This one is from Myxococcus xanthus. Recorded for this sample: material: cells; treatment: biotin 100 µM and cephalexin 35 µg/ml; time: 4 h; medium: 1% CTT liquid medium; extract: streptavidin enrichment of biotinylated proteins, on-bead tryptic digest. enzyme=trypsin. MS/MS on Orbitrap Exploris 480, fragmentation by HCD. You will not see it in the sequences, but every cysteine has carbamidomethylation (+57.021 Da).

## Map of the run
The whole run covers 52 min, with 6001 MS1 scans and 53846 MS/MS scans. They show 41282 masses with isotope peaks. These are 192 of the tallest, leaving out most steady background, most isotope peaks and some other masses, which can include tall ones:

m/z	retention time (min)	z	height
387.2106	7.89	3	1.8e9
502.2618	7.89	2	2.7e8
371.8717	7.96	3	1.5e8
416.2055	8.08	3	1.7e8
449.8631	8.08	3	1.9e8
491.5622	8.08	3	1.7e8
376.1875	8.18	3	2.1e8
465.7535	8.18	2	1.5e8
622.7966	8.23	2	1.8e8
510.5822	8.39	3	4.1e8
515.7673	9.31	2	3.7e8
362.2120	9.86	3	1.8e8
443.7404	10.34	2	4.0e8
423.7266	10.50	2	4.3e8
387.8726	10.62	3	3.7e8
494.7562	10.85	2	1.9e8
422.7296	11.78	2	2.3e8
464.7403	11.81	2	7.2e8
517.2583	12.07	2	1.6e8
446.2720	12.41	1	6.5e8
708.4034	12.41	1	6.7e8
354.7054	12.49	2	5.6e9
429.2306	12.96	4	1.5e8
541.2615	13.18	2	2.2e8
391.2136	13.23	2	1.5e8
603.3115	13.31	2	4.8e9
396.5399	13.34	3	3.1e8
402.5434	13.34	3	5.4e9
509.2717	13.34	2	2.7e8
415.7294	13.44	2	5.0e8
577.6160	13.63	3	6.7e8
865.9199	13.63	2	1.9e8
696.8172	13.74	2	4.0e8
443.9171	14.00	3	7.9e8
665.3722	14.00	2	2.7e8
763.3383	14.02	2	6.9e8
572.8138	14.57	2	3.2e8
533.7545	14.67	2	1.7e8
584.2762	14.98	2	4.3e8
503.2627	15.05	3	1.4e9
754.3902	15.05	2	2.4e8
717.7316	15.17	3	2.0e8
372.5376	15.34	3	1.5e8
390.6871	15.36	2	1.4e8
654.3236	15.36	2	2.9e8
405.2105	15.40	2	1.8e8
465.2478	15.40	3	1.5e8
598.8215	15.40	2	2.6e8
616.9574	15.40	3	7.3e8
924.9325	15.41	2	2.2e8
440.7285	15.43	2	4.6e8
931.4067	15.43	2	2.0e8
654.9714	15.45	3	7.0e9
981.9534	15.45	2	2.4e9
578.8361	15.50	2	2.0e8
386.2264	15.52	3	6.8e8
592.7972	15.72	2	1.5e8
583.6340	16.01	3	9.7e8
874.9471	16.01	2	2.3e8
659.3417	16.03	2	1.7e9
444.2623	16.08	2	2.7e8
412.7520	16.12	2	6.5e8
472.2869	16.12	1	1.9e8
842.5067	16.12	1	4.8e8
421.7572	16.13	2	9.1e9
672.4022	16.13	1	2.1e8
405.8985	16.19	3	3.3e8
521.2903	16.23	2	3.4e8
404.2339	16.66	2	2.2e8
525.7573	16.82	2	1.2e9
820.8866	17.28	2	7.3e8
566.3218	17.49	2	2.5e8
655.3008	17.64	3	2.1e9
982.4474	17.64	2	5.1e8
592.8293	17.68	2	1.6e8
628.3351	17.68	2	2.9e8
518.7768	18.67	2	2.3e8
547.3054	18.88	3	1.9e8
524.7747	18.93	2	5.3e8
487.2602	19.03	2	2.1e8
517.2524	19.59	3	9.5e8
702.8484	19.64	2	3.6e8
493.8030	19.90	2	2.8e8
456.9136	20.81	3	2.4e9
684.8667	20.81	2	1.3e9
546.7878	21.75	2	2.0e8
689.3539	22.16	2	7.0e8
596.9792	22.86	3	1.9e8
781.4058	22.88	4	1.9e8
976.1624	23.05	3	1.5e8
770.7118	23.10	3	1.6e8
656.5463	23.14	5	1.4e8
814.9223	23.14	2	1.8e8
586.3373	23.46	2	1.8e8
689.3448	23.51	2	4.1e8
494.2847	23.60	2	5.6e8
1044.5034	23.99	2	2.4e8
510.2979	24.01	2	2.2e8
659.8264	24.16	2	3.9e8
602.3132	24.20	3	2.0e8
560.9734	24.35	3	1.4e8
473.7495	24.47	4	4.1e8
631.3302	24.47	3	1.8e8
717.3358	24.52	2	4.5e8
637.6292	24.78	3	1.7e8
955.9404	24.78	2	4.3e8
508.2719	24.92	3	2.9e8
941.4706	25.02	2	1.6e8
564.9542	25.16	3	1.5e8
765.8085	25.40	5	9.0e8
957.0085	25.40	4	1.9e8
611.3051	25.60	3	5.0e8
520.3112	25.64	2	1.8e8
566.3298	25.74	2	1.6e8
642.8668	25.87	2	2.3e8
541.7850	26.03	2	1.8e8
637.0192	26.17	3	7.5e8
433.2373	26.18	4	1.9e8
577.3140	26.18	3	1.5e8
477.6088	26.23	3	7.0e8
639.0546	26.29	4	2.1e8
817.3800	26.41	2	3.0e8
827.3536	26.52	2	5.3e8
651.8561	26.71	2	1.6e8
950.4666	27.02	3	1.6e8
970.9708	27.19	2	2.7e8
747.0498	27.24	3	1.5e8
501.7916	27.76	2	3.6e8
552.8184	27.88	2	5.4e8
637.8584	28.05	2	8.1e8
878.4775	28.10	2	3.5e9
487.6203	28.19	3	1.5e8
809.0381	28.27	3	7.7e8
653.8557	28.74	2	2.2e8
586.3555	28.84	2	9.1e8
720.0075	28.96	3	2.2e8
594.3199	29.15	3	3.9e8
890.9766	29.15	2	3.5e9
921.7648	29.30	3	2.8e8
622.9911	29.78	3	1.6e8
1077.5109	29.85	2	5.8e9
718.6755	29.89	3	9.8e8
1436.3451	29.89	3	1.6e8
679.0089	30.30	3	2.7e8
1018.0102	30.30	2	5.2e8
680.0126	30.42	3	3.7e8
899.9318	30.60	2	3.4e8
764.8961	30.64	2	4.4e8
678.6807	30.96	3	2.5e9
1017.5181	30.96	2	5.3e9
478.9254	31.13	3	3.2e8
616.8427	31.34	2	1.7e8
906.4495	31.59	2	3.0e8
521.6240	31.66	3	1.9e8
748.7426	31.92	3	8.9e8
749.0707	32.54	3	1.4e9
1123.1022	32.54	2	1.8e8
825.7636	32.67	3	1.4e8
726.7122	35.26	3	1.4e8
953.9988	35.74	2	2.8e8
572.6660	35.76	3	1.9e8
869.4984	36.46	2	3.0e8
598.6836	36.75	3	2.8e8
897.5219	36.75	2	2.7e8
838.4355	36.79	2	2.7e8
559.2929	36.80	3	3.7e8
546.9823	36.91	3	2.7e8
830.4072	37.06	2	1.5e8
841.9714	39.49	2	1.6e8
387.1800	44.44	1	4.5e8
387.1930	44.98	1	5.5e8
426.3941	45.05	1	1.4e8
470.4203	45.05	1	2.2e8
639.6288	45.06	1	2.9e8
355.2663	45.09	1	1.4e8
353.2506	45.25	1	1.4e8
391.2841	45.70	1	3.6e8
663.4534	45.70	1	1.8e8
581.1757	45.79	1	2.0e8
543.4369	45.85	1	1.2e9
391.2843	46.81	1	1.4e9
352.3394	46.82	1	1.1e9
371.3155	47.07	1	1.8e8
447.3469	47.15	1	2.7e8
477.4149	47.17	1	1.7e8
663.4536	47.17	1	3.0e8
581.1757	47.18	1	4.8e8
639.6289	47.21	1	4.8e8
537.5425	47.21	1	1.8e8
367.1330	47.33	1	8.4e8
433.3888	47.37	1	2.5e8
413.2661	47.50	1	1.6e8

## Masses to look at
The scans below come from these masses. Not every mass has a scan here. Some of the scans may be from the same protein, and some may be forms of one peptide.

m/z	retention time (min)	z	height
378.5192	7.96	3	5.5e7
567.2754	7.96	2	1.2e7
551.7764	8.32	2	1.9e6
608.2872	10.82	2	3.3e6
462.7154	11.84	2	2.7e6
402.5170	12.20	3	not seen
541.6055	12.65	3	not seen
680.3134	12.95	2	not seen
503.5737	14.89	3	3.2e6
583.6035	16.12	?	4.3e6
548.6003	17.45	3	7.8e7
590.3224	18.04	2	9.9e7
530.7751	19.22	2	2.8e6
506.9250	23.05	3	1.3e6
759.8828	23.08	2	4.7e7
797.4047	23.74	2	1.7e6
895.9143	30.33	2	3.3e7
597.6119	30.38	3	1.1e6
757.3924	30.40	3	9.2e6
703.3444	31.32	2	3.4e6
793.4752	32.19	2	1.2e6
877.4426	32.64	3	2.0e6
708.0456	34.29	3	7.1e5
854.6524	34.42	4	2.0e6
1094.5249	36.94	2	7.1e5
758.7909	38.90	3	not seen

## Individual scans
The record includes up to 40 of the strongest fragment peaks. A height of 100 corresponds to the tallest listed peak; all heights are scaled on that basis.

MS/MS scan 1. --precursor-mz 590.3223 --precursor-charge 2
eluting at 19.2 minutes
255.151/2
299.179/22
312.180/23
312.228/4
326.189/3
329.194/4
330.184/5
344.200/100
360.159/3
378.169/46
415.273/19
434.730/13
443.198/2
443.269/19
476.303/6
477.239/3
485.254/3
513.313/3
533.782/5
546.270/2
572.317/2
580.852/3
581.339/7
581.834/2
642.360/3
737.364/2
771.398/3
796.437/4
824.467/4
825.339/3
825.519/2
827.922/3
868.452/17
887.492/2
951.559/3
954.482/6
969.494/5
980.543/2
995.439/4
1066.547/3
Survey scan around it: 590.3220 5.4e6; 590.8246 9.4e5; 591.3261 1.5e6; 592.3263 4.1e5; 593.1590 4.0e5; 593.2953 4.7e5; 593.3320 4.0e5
What each peak is:
m/z 329.194: y3
m/z 434.730: y8^2+
m/z 485.254: y9^2+
m/z 513.313: y5
m/z 533.782: y10^2+
m/z 642.360: y6
m/z 771.398: y7
m/z 868.452: y8
m/z 969.494: y9
m/z 1066.547: y10
Rank 1: IPTPEEALPGR
Confidence: 0.99
Protein: Peptide methionine sulfoxide reductase MsrA (msrA, Q1CWQ0)

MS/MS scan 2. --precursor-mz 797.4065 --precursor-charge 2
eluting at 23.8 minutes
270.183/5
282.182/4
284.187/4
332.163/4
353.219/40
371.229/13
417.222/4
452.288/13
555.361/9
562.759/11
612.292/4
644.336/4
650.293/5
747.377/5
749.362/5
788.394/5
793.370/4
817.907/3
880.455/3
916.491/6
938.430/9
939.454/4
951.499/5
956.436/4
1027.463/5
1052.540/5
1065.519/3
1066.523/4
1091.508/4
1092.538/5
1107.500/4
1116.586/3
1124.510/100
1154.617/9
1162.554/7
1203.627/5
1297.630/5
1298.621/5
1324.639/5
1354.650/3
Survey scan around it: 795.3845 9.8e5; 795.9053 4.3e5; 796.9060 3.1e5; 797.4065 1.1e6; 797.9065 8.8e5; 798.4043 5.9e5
What each peak is:
m/z 270.183: b3
m/z 332.163: PAY internal
m/z 353.219: b4-H2O
m/z 371.229: b4
m/z 417.222: y3
m/z 452.288: b5-H2O
m/z 562.759: y9^2+
m/z 612.292: y10^2+
m/z 788.394: p-H2O^2+
m/z 793.370: y6
m/z 938.430: y7-H2O
m/z 956.436: y7
m/z 1027.463: y8
m/z 1107.500: y9-NH3
m/z 1124.510: y9
m/z 1324.639: y11
Rank 1: AVVTVPAYFNDNQR
Confidence: 0.99
Protein: Chaperone protein DnaK (MXAN_2747, Q1D8Q9)

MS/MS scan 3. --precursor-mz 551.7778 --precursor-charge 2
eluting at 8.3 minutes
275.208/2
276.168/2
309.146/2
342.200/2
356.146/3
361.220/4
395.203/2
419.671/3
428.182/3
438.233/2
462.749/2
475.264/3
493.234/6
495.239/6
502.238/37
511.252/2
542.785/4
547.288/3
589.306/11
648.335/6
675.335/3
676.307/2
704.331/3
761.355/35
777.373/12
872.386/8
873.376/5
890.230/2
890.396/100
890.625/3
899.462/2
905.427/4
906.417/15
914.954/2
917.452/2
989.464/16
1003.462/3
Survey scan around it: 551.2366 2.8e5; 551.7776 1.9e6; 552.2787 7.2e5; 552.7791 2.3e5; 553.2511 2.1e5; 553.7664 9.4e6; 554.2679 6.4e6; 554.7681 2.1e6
What each peak is:
m/z 342.200: b3
m/z 361.220: y3
m/z 475.264: y4
m/z 495.239: y9^2+
m/z 589.306: y5
m/z 704.331: y6
m/z 761.355: y7
m/z 872.386: y8-H2O
m/z 873.376: y8-NH3
m/z 890.396: y8
m/z 989.464: y9
Rank 1: IVEGDNNSVR
Confidence: 0.99
Protein: Chaperone protein DnaK (MXAN_2747, Q1D8Q9)

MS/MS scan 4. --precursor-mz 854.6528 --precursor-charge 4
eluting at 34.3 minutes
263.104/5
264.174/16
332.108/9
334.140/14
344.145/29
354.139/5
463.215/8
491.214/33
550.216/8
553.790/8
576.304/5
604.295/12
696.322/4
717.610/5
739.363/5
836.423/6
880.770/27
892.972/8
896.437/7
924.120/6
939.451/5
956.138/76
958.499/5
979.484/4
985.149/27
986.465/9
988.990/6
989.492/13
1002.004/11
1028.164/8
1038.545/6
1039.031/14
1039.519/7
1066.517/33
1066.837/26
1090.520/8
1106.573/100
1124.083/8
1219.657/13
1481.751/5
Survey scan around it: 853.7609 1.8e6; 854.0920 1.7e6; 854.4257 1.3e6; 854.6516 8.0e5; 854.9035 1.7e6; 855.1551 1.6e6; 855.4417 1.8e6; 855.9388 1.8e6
What each peak is:
m/z 264.174: y4^2+
m/z 332.108: DES internal
m/z 334.140: b3
m/z 550.216: b5
m/z 880.770: y22^3+
m/z 956.138: y24^3+
m/z 985.149: y25^3+
m/z 1028.164: y26^3+
m/z 1066.517: y27^3+
Rank 1: FADESPEPSLDELWRDTIVEEGEEDVRPR
Confidence: 0.60
Protein: Pyruvate dehydrogenase E1 component subunit alpha (pdhA, Q1D8Y8), if the peptide is right
Further peaks fit a co-eluting peptide: DIDFLPLTVEYQEK (2+), giving b3 344.145, b4 491.214, y5 696.322, y7 896.437, y9 1106.573, y10 1219.657, y12 1481.751

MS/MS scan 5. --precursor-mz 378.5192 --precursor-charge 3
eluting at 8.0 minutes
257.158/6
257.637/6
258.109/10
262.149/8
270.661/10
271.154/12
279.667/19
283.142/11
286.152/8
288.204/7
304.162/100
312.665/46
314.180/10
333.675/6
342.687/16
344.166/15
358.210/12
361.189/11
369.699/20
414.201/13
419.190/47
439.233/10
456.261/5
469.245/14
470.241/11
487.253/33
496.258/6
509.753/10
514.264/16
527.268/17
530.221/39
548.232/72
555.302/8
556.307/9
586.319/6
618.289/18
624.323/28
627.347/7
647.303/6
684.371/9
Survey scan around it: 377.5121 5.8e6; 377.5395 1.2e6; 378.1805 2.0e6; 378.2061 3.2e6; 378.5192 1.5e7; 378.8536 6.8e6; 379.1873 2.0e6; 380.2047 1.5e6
What each peak is:
m/z 258.109: QE internal
m/z 286.152: y2-H2O
m/z 304.162: y2
m/z 358.210: b3
m/z 419.190: y3
m/z 469.245: b4-H2O
m/z 487.253: b4
m/z 530.221: y4-H2O
m/z 548.232: y4
m/z 586.319: b5
m/z 647.303: y5
Rank 1: TKQEVEDER
Confidence: 0.99
Protein: Pyruvate dehydrogenase E1 component subunit alpha (pdhA, Q1D8Y8)

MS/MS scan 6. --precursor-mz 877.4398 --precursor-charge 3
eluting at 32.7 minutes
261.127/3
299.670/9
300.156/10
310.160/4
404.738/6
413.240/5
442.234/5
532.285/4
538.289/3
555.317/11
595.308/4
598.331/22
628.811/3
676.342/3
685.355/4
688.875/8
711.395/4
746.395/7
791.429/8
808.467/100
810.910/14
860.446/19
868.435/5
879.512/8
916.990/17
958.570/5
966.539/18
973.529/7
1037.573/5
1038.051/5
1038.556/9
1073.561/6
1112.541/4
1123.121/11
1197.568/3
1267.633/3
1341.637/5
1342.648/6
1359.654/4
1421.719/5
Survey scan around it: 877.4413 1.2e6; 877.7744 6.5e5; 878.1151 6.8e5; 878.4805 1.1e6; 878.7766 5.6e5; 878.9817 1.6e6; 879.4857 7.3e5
What each peak is:
m/z 299.670: y6^2+
m/z 404.738: y8^2+
m/z 442.234: LDNV internal
m/z 538.289: b5-NH3
m/z 555.317: b5
m/z 595.308: b6-NH3
m/z 598.331: y6
m/z 791.429: b8-NH3
m/z 808.467: b8
m/z 868.435: y17^2+
m/z 879.512: y9
m/z 966.539: y10
m/z 1037.573: y11
m/z 1341.637: b13-H2O
m/z 1342.648: b13-NH3
m/z 1359.654: b13
Rank 1: LLDNVGPVSFDDSFSASAPLPAASPR
Confidence: 0.90
Protein: FHA/GAF domain protein (MXAN_6571, Q1CY30)

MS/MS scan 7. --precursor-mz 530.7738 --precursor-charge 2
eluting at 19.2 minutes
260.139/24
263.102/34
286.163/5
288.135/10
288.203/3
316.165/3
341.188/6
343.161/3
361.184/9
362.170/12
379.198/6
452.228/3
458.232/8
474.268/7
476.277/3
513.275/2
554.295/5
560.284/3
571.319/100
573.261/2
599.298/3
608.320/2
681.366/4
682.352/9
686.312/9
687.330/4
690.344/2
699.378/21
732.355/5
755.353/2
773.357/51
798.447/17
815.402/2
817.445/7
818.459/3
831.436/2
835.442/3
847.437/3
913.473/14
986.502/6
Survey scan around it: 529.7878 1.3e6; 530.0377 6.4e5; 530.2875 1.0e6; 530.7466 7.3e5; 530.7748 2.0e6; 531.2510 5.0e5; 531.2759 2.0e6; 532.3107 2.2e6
What each peak is:
m/z 263.102: b2
m/z 286.163: y5^2+
m/z 341.188: y6-H2O^2+
m/z 343.161: DVQ internal
m/z 361.184: y3
m/z 362.170: b3
m/z 474.268: y4
m/z 554.295: y5-NH3
m/z 571.319: y5
m/z 681.366: y6-H2O
m/z 682.352: b6-H2O
m/z 699.378: y6
m/z 798.447: y7
m/z 913.473: y8
Rank 1: FDVQPLGER
Confidence: 0.99
Protein: FHA/GAF domain protein (MXAN_6571, Q1CY30)

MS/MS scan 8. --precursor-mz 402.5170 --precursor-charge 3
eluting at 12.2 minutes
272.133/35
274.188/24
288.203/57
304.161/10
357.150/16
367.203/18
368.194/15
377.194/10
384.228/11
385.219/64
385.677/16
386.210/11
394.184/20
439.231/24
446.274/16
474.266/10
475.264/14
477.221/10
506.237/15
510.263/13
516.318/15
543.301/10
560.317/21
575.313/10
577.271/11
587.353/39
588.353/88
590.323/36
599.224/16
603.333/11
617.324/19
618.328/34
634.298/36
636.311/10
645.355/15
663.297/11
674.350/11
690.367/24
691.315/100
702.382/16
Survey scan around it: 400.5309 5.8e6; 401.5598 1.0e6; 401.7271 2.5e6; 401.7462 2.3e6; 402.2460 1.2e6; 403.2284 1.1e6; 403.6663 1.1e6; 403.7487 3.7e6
What each peak is:
m/z 304.161: y5^2+
m/z 439.231: y3
m/z 506.237: y9^2+
m/z 510.263: y4
m/z 599.224: b6
Rank 1: GHSMADPATYR
Confidence: 0.90
Protein: Pyruvate dehydrogenase E1 component subunit alpha (pdhA, Q1D8Y8)

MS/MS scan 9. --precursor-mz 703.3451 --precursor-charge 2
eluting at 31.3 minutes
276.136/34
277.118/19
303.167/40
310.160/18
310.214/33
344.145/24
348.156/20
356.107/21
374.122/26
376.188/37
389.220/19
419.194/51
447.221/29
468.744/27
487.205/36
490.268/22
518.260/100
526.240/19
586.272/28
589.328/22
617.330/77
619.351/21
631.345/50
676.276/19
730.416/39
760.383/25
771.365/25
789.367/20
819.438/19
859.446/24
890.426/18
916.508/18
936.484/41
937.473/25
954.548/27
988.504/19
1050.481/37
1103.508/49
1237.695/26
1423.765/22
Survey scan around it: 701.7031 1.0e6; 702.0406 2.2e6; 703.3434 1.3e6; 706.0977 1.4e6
What each peak is:
m/z 303.167: y3
m/z 344.145: EDV internal
m/z 348.156: AFE internal
m/z 356.107: EED-H2O internal
m/z 374.122: EED internal
m/z 376.188: FEV internal
m/z 389.220: b4
m/z 419.194: AAFE internal
m/z 447.221: AFEV internal
m/z 487.205: LEED internal
m/z 490.268: a5
m/z 518.260: b5
m/z 617.330: b6
m/z 676.276: y6
m/z 730.416: b7
m/z 771.365: y7-H2O
m/z 789.367: y7
m/z 859.446: b8
m/z 988.504: b9
m/z 1103.508: b10
Rank 1: VAAFEVLEEDVGQ
Confidence: 0.99
Protein: FHA/GAF domain protein (MXAN_6571, Q1CY30)

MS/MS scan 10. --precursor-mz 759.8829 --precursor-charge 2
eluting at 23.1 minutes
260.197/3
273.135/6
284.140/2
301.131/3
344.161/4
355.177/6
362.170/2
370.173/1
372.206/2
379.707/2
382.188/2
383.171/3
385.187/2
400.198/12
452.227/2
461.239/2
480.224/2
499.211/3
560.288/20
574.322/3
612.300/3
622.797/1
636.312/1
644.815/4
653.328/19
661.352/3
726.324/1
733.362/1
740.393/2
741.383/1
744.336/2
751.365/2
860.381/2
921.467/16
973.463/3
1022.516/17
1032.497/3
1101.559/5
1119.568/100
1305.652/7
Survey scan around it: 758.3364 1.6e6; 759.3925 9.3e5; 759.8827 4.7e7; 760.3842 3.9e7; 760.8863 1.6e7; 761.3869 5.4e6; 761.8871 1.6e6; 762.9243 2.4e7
What each peak is:
m/z 260.197: y2
m/z 273.135: NW-CO internal
m/z 284.140: WP internal
m/z 301.131: NW internal
m/z 344.161: PTY-H2O internal
m/z 362.170: PTY internal
m/z 370.173: PSGQ internal
m/z 372.206: a3
m/z 379.707: y7^2+
m/z 382.188: b3-H2O
m/z 383.171: b3-NH3
m/z 385.187: WPT internal
m/z 400.198: b3
m/z 461.239: y8^2+
m/z 480.224: b4-NH3
m/z 499.211: PSGQE internal
m/z 560.288: y10^2+
m/z 574.322: y5
m/z 612.300: PSGQEL internal
m/z 644.815: y11-NH3^2+
m/z 653.328: y11^2+
m/z 661.352: y6
m/z 740.393: y7-H2O
m/z 741.383: y7-NH3
m/z 744.336: b6-NH3
m/z 751.365: p-NH3^2+
m/z 921.467: y8
m/z 1022.516: y9
m/z 1101.559: y10-H2O
m/z 1119.568: y10
m/z 1305.652: y11
Rank 1: VNWPTYPSGQELK
Confidence: 0.99
Protein: Pyruvate dehydrogenase E1 component subunit alpha (pdhA, Q1D8Y8)

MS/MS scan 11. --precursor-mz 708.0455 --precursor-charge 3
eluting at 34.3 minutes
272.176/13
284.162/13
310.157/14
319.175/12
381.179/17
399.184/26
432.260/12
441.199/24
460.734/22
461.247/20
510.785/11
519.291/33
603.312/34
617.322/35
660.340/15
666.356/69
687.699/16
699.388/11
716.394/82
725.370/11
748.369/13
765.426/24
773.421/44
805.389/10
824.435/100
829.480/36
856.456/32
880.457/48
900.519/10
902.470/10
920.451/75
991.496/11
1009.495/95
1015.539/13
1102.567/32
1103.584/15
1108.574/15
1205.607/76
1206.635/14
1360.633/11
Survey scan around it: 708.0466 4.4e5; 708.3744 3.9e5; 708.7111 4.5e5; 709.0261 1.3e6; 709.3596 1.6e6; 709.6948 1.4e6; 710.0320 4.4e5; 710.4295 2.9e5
What each peak is:
m/z 284.162: PVS internal
m/z 461.247: b7^2+
m/z 510.785: b8^2+
m/z 617.322: y5
m/z 699.388: y13^2+
m/z 716.394: y6
m/z 725.370: b5
m/z 824.435: b6
m/z 829.480: y7
m/z 900.519: y8
m/z 1015.539: y9
m/z 1102.567: y10
m/z 1205.607: b10-NH3
Rank 1: LAK(bio)GEVPVSDAIVEEALR
Confidence: 0.55
Protein: FHA/GAF domain protein (MXAN_6571, Q1CY30), if the peptide is right

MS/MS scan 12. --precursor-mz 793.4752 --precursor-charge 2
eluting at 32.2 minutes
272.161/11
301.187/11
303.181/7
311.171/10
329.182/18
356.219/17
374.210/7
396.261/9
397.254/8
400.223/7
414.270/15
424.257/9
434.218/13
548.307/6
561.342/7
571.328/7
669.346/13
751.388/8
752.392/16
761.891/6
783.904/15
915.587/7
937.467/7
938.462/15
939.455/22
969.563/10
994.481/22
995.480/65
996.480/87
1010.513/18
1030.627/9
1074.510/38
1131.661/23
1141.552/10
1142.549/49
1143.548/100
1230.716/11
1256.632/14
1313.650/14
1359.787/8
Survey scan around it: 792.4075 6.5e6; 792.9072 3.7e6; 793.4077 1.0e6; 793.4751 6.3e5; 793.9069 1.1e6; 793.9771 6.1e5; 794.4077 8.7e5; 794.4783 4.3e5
What each peak is:
m/z 356.219: b3
m/z 414.270: y8-NH3^2+
m/z 915.587: y9
m/z 1030.627: y10
m/z 1131.661: y11
m/z 1230.716: y12
m/z 1359.787: y13
Rank 1: LLEVTDATTAVVLLK
Confidence: 0.90
Protein: FHA/GAF domain protein (MXAN_6571, Q1CY30)
Further peaks fit a co-eluting peptide: LGTGLFGGEGFIMQR (2+), giving b3 272.161, y2 303.181, b4 329.182, y3 434.218, y6 751.388, y9 994.481, y10 1141.552

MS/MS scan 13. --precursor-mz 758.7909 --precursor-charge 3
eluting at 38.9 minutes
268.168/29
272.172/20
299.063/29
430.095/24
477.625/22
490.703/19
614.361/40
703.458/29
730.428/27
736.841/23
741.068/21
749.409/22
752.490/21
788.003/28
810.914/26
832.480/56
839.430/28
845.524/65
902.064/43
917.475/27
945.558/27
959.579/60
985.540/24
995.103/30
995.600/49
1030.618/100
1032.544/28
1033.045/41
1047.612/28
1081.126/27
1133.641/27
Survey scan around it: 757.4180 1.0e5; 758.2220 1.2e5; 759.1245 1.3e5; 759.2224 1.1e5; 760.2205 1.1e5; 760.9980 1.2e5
What each peak is:
m/z 268.168: b3-H2O
m/z 752.490: y14^2+
m/z 788.003: y15^2+
m/z 832.480: b17^2+
m/z 845.524: y16^2+
m/z 902.064: y17^2+
m/z 959.579: y18^2+
m/z 995.103: y19^2+
m/z 995.600: y19^2+ 13C
m/z 1030.618: y20^2+
m/z 1081.126: y21^2+
Rank 1: LTAADIDAVILVGGPTRLPIIR
Confidence: 0.90
Protein: Chaperone protein DnaK (MXAN_2747, Q1D8Q9)

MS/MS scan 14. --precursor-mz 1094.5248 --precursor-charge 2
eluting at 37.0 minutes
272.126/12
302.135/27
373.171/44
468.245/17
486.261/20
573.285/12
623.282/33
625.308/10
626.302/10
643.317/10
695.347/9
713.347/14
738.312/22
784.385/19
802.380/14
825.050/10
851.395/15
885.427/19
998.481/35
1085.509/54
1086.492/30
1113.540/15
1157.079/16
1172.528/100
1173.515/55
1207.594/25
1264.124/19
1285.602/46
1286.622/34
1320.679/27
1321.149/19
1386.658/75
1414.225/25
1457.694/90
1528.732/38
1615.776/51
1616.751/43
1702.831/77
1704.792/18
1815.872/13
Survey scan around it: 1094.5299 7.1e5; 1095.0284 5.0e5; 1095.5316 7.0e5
What each peak is:
m/z 272.126: AEA internal
m/z 302.135: b3
m/z 373.171: b4
m/z 468.245: b5-H2O
m/z 486.261: b5
m/z 573.285: b6
m/z 623.282: y5
m/z 643.317: y11^2+
m/z 713.347: b8-H2O
m/z 738.312: y6
m/z 784.385: b9-H2O
m/z 802.380: b9
m/z 851.395: y7
m/z 885.427: b10-H2O
m/z 998.481: y8
m/z 1085.509: y9
m/z 1172.528: y10
m/z 1285.602: y11
m/z 1386.658: y12
m/z 1457.694: y13
m/z 1528.732: y14
m/z 1615.776: y15
m/z 1815.872: y17
Rank 1: TAEALSSAATLSSFLDTTMDR
Confidence: 0.99
Protein: FHA/GAF domain protein (MXAN_6571, Q1CY30)

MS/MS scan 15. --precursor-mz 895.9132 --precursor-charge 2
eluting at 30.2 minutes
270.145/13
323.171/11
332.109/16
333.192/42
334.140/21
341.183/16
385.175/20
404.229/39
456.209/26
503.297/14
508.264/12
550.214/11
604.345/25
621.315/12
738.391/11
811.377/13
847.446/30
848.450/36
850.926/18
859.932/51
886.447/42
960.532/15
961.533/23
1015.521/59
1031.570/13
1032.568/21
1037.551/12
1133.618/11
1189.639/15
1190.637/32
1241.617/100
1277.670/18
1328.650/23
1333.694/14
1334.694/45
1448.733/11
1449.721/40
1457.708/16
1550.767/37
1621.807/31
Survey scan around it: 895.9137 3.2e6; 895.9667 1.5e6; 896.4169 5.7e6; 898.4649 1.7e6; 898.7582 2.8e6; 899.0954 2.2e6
What each peak is:
m/z 332.109: DES internal
m/z 334.140: b3
m/z 508.264: y8^2+
m/z 550.214: b5
m/z 621.315: y10^2+
m/z 1015.521: y8
m/z 1241.617: y10
m/z 1328.650: y11
Rank 1: FADESPEPSLDELWR
Confidence: 0.90
Protein: Pyruvate dehydrogenase E1 component subunit alpha (pdhA, Q1D8Y8)

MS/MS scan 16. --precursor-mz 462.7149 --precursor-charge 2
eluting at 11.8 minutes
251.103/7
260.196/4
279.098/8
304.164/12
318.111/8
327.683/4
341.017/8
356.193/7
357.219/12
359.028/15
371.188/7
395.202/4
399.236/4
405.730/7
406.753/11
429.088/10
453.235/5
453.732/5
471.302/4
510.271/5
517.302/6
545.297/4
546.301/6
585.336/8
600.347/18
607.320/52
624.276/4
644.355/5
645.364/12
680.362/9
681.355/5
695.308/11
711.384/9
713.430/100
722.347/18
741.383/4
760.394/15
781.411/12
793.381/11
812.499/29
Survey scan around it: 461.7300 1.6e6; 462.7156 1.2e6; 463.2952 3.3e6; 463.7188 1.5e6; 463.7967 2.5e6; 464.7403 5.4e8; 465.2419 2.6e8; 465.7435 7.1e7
Against scan 8, the neutral mass is about 281.11 Da lighter. The peaks in common include scan 8's y4 and y5^2+. Shifted by that mass: scan 8's b6 to 318.111 (b3 here).
What each peak is:
m/z 304.164: y5^2+
m/z 318.111: b3
m/z 510.271: y4
m/z 607.320: y5
m/z 722.347: y6
m/z 793.381: y7
Rank 1: MADPATYR
Confidence: 0.98
Protein: Pyruvate dehydrogenase E1 component subunit alpha (pdhA, Q1D8Y8)

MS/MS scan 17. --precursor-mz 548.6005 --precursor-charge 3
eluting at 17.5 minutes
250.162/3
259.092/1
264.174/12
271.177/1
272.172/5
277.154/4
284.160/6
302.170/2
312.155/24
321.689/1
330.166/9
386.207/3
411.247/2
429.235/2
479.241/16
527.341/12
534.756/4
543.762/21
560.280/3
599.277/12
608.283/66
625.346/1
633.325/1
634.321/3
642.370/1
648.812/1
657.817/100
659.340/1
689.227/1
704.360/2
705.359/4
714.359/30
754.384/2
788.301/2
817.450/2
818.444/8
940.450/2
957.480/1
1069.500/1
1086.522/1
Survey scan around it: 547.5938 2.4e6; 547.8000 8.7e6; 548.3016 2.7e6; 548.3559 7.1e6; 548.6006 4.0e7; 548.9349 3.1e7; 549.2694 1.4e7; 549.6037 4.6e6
What each peak is:
m/z 259.092: EE internal
m/z 264.174: y4^2+
m/z 272.172: y2
m/z 302.170: a3
m/z 312.155: b3-H2O
m/z 321.689: y5^2+
m/z 330.166: b3
m/z 386.207: y6^2+
m/z 411.247: y3-NH3
m/z 429.235: b4
m/z 479.241: y8^2+
m/z 527.341: y4
m/z 534.756: y9-H2O^2+
m/z 543.762: y9^2+
m/z 599.277: y10-H2O^2+
m/z 608.283: y10^2+
m/z 625.346: y5-NH3
m/z 642.370: y5
m/z 648.812: y11-H2O^2+
m/z 657.817: y11^2+
m/z 705.359: y12-H2O^2+
m/z 714.359: y12^2+
m/z 754.384: y6-NH3
m/z 940.450: y8-NH3
m/z 957.480: y8
m/z 1069.500: y9-NH3
m/z 1086.522: y9
Rank 1: DTIVEEGEEDVRPR
Confidence: 0.99
Protein: Pyruvate dehydrogenase E1 component subunit alpha (pdhA, Q1D8Y8)

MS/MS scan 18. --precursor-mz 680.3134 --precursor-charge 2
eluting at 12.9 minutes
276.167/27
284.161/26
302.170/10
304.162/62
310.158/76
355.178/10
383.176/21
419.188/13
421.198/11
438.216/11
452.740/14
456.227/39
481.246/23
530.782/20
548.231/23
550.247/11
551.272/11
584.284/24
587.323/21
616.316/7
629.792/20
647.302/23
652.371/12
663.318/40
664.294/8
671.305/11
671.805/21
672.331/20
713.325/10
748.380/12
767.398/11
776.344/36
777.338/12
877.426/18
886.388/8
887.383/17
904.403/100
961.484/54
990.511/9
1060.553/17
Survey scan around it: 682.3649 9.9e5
Against scan 5, the neutral mass is about 226.08 Da heavier. Recurring here: scan 5's y2, y3, y4 and y5. Moved by the same mass: that scan's b3 to 584.284, b4 to 713.325.
What each peak is:
m/z 304.162: y2
m/z 419.188: y3
m/z 438.216: b2-H2O
m/z 456.227: b2
m/z 548.231: y4
m/z 584.284: b3
m/z 629.792: y8^2+
m/z 647.302: y5
m/z 671.305: p-H2O^2+
m/z 671.805: p-NH3^2+
m/z 713.325: b4
m/z 776.344: y6
m/z 886.388: y7-H2O
m/z 887.383: y7-NH3
m/z 904.403: y7
Rank 1: TK(bio)QEVEDER
Confidence: 0.90
Protein: Pyruvate dehydrogenase E1 component subunit alpha (pdhA, Q1D8Y8)

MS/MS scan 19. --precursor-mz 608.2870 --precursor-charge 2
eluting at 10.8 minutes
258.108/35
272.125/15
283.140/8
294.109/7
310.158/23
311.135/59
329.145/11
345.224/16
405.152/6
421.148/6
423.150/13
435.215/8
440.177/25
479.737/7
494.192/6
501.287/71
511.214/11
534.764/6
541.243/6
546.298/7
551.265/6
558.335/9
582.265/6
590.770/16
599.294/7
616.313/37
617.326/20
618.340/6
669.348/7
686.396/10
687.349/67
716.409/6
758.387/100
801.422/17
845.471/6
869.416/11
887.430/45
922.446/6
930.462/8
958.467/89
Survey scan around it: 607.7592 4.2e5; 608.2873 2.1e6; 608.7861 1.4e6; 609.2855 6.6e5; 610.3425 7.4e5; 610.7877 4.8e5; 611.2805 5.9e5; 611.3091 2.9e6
What each peak is:
m/z 258.108: b2
m/z 272.125: AEA internal
m/z 311.135: b3-H2O
m/z 329.145: b3
m/z 435.215: y6-H2O^2+
m/z 440.177: b4-H2O
m/z 479.737: y7^2+
m/z 501.287: y2
m/z 511.214: b5-H2O
m/z 534.764: y8-H2O^2+
m/z 541.243: ADK(bio) internal
m/z 616.313: y3
m/z 687.349: y4
m/z 758.387: y5
m/z 869.416: y6-H2O
m/z 887.430: y6
m/z 958.467: y7
Rank 1: EQAEAADK(bio)K
Confidence: 0.85
Alternative assignments: EQAEAADKK(bio) (prob. 0.05)
Protein: Pyruvate dehydrogenase E1 component subunit alpha (pdhA, Q1D8Y8)

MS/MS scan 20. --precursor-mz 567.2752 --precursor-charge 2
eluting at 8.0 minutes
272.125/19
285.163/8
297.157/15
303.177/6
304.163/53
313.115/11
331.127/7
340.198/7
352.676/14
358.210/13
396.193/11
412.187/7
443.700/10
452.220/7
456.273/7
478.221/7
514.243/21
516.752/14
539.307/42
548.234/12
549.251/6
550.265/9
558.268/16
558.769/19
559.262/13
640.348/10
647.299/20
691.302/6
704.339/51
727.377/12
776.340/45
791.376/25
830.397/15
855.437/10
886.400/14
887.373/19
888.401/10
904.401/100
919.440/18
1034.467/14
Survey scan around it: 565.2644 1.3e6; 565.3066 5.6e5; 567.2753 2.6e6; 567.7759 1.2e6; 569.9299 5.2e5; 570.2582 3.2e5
The same neutral mass as scan 5, in a different charge state and at about the same time. The peaks in common include scan 5's b3, y2, y4 and y5.
What each peak is:
m/z 304.163: y2
m/z 340.198: b3-H2O
m/z 358.210: b3
m/z 443.700: y7-H2O^2+
m/z 516.752: y8^2+
m/z 548.234: y4
m/z 558.268: p-H2O^2+
m/z 558.769: p-NH3^2+
m/z 647.299: y5
m/z 776.340: y6
m/z 830.397: b7
m/z 886.400: y7-H2O
m/z 887.373: y7-NH3
m/z 904.401: y7
Rank 1: TKQEVEDER
Confidence: 0.99
Protein: Pyruvate dehydrogenase E1 component subunit alpha (pdhA, Q1D8Y8)
Further peaks fit a co-eluting peptide: VDGASPQANM(ox)K (2+), giving b3 272.125, y6 704.339, y7 791.376, y10 1034.467

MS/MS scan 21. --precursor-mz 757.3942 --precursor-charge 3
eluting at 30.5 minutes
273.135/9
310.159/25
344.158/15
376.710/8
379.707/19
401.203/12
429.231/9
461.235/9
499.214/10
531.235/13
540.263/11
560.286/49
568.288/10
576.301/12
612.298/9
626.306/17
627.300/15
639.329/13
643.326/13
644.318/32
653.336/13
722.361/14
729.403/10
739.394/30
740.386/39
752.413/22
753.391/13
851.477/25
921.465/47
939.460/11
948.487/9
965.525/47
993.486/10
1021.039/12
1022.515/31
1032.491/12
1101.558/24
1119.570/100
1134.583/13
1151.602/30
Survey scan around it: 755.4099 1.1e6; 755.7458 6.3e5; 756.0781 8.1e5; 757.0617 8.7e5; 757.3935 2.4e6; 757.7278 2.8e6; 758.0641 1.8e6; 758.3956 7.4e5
What each peak is:
m/z 376.710: b5^2+
m/z 379.707: y7^2+
m/z 461.235: y8^2+
m/z 499.214: PSGQE internal
m/z 540.263: GQK(bio) internal
m/z 560.286: y10^2+
m/z 568.288: K(bio)VN internal
m/z 576.301: b8^2+
m/z 612.298: PSGQEL internal
m/z 639.329: GQK(bio)V internal
m/z 644.318: y6-NH3
m/z 653.336: y11^2+
m/z 740.386: y7-H2O
m/z 752.413: b5
m/z 851.477: b6
m/z 921.465: y8
m/z 948.487: b7-NH3
m/z 965.525: b7
m/z 1022.515: y9
m/z 1101.558: y10-H2O
m/z 1119.570: y10
m/z 1134.583: b8-NH3
m/z 1151.602: b8
Rank 1: VLGQK(bio)VNWPTYPSGQELK
Confidence: 0.35
Protein: Pyruvate dehydrogenase E1 component subunit alpha (pdhA, Q1D8Y8), if the peptide is right

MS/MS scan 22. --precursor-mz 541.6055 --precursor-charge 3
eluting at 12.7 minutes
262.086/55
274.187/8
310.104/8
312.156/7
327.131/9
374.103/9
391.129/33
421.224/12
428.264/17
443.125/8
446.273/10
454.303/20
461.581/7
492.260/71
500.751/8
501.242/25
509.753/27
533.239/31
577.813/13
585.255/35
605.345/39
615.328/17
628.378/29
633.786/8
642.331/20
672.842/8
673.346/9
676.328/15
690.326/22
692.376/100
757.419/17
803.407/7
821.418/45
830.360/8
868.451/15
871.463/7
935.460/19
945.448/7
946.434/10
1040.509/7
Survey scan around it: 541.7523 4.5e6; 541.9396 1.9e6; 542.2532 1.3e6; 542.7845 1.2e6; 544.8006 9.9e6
What each peak is:
m/z 312.156: a3
m/z 454.303: y4
m/z 461.581: y12^3+
m/z 577.813: y10^2+
m/z 585.255: b10^2+
m/z 633.786: b11^2+
m/z 642.331: y11^2+
m/z 690.326: b12^2+
Rank 1: (pyro)-QEVEDERKGDPIPK
Confidence: 0.90
Protein: Pyruvate dehydrogenase E1 component subunit alpha (pdhA, Q1D8Y8)
Further peaks fit a co-eluting peptide: M(ox)NESIAM(ox)VR (2+), giving b2 262.086, y2 274.187, b3 391.129, y3 421.224, y4 492.260, y5 605.345, y6 692.376, y7 821.418, y8 935.460

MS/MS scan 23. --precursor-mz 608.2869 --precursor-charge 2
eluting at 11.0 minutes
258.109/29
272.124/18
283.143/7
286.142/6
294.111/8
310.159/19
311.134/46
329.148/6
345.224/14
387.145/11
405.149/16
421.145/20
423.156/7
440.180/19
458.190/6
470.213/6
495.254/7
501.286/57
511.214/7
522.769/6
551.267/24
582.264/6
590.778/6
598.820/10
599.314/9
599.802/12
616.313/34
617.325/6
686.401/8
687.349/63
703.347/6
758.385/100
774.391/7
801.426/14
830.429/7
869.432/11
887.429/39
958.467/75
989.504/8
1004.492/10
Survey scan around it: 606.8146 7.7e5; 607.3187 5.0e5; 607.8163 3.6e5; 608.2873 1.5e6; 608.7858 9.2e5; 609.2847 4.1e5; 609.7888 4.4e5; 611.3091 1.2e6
Same precursor as scan 19 and at about the same time. Recurring here: scan 19's b2, b3, y2, y3, y4, y5, y6 and y7.
What each peak is:
m/z 258.109: b2
m/z 272.124: AEA internal
m/z 311.134: b3-H2O
m/z 329.148: b3
m/z 440.180: b4-H2O
m/z 458.190: b4
m/z 501.286: y2
m/z 511.214: b5-H2O
m/z 616.313: y3
m/z 687.349: y4
m/z 758.385: y5
m/z 887.429: y6
m/z 958.467: y7
Rank 1: EQAEAADK(bio)K
Confidence: 0.85
Alternative assignments: EQAEAADKK(bio) (prob. 0.05)
Protein: Pyruvate dehydrogenase E1 component subunit alpha (pdhA, Q1D8Y8)

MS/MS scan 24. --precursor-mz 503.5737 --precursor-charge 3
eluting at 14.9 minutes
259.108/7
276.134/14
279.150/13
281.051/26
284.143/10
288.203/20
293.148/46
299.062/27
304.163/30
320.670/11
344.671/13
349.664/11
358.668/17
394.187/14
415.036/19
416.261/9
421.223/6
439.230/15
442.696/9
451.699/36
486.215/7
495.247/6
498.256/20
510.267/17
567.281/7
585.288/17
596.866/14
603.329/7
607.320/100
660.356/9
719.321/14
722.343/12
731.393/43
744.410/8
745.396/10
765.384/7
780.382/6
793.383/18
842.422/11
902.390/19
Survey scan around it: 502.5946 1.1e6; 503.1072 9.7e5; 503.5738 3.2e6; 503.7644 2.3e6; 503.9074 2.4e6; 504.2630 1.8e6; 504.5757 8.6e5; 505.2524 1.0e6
Compared with scan 8, the neutral mass is about 303.17 Da heavier. Recurring here: scan 8's y3, y4 and y5^2+. Shifted by that mass: that scan's b6 to 902.390 (b8 here).
What each peak is:
m/z 284.143: b5-H2O^2+
m/z 293.148: b5^2+
m/z 304.163: y5^2+
m/z 349.664: b6-H2O^2+
m/z 358.668: b6^2+
m/z 394.187: b7^2+
m/z 421.223: y3-H2O
m/z 439.230: y3
m/z 442.696: b8-H2O^2+
m/z 451.699: b8^2+
m/z 498.256: b4
m/z 510.267: y4
m/z 567.281: b5-H2O
m/z 585.288: b5
m/z 607.320: y5
m/z 722.343: y6
m/z 793.383: y7
m/z 902.390: b8
Rank 1: FRGHSMADPATYR
Confidence: 0.99
Protein: Pyruvate dehydrogenase E1 component subunit alpha (pdhA, Q1D8Y8)

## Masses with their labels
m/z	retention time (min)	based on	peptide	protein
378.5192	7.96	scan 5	TKQEVEDER	pdhA
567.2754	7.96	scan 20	TKQEVEDER	pdhA
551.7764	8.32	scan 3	IVEGDNNSVR	Chaperone protein DnaK (Q1D8Q9)
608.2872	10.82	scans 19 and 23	EQAEAADK(bio)K (site uncertain)	pdhA
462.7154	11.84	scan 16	MADPATYR	pdhA
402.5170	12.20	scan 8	GHSMADPATYR	pdhA
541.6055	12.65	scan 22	(pyro)-QEVEDERKGDPIPK	pdhA
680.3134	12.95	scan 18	TK(bio)QEVEDER	pdhA
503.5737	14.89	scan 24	FRGHSMADPATYR	pdhA
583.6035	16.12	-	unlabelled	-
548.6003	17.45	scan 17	DTIVEEGEEDVRPR	pdhA
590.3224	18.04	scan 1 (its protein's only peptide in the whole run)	IPTPEEALPGR	msrA (rests on one peptide)
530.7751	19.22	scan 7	FDVQPLGER	FHA/GAF domain protein (Q1CY30)
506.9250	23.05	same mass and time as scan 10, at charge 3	VNWPTYPSGQELK	pdhA
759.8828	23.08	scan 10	VNWPTYPSGQELK	pdhA
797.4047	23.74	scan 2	AVVTVPAYFNDNQR	Chaperone protein DnaK (Q1D8Q9)
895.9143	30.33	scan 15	FADESPEPSLDELWR	pdhA
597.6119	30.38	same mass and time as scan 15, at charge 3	FADESPEPSLDELWR	pdhA
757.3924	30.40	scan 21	VLGQK(bio)VNWPTYPSGQELK (only a guess)	pdhA, if the peptide is right
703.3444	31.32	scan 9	VAAFEVLEEDVGQ	FHA/GAF domain protein (Q1CY30)
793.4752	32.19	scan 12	LLEVTDATTAVVLLK	FHA/GAF domain protein (Q1CY30)
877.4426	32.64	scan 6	LLDNVGPVSFDDSFSASAPLPAASPR	FHA/GAF domain protein (Q1CY30)
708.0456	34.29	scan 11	LAK(bio)GEVPVSDAIVEEALR (uncertain)	FHA/GAF domain protein (Q1CY30), if the peptide is right
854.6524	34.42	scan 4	FADESPEPSLDELWRDTIVEEGEEDVRPR (uncertain)	pdhA, if the peptide is right
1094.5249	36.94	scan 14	TAEALSSAATLSSFLDTTMDR	FHA/GAF domain protein (Q1CY30)
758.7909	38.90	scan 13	LTAADIDAVILVGGPTRLPIIR	Chaperone protein DnaK (Q1D8Q9)

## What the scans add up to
- Scans 2, 3 and 13: 3 peptides of Chaperone protein DnaK (MXAN_2747, Q1D8Q9). These scans cover residues 95-104, 140-153 and 327-348 of its 535 residues.
- Scans 5, 8, 10, 15, 16, 17, 18, 19, 20, 22, 23 and 24: 9 peptides of Pyruvate dehydrogenase E1 component subunit alpha (pdhA, Q1D8Y8). These scans cover residues 258-286, 319-347, 355-367 and 376-384 of its 389 residues. Scans 4 and 21 may belong here too.
- Scans 6, 7, 9, 12 and 14: 5 peptides of FHA/GAF domain protein (MXAN_6571, Q1CY30). These scans cover residues 141-166, 178-213, 525-533 and 542-554 of its 561 residues. Scan 11 may belong here too.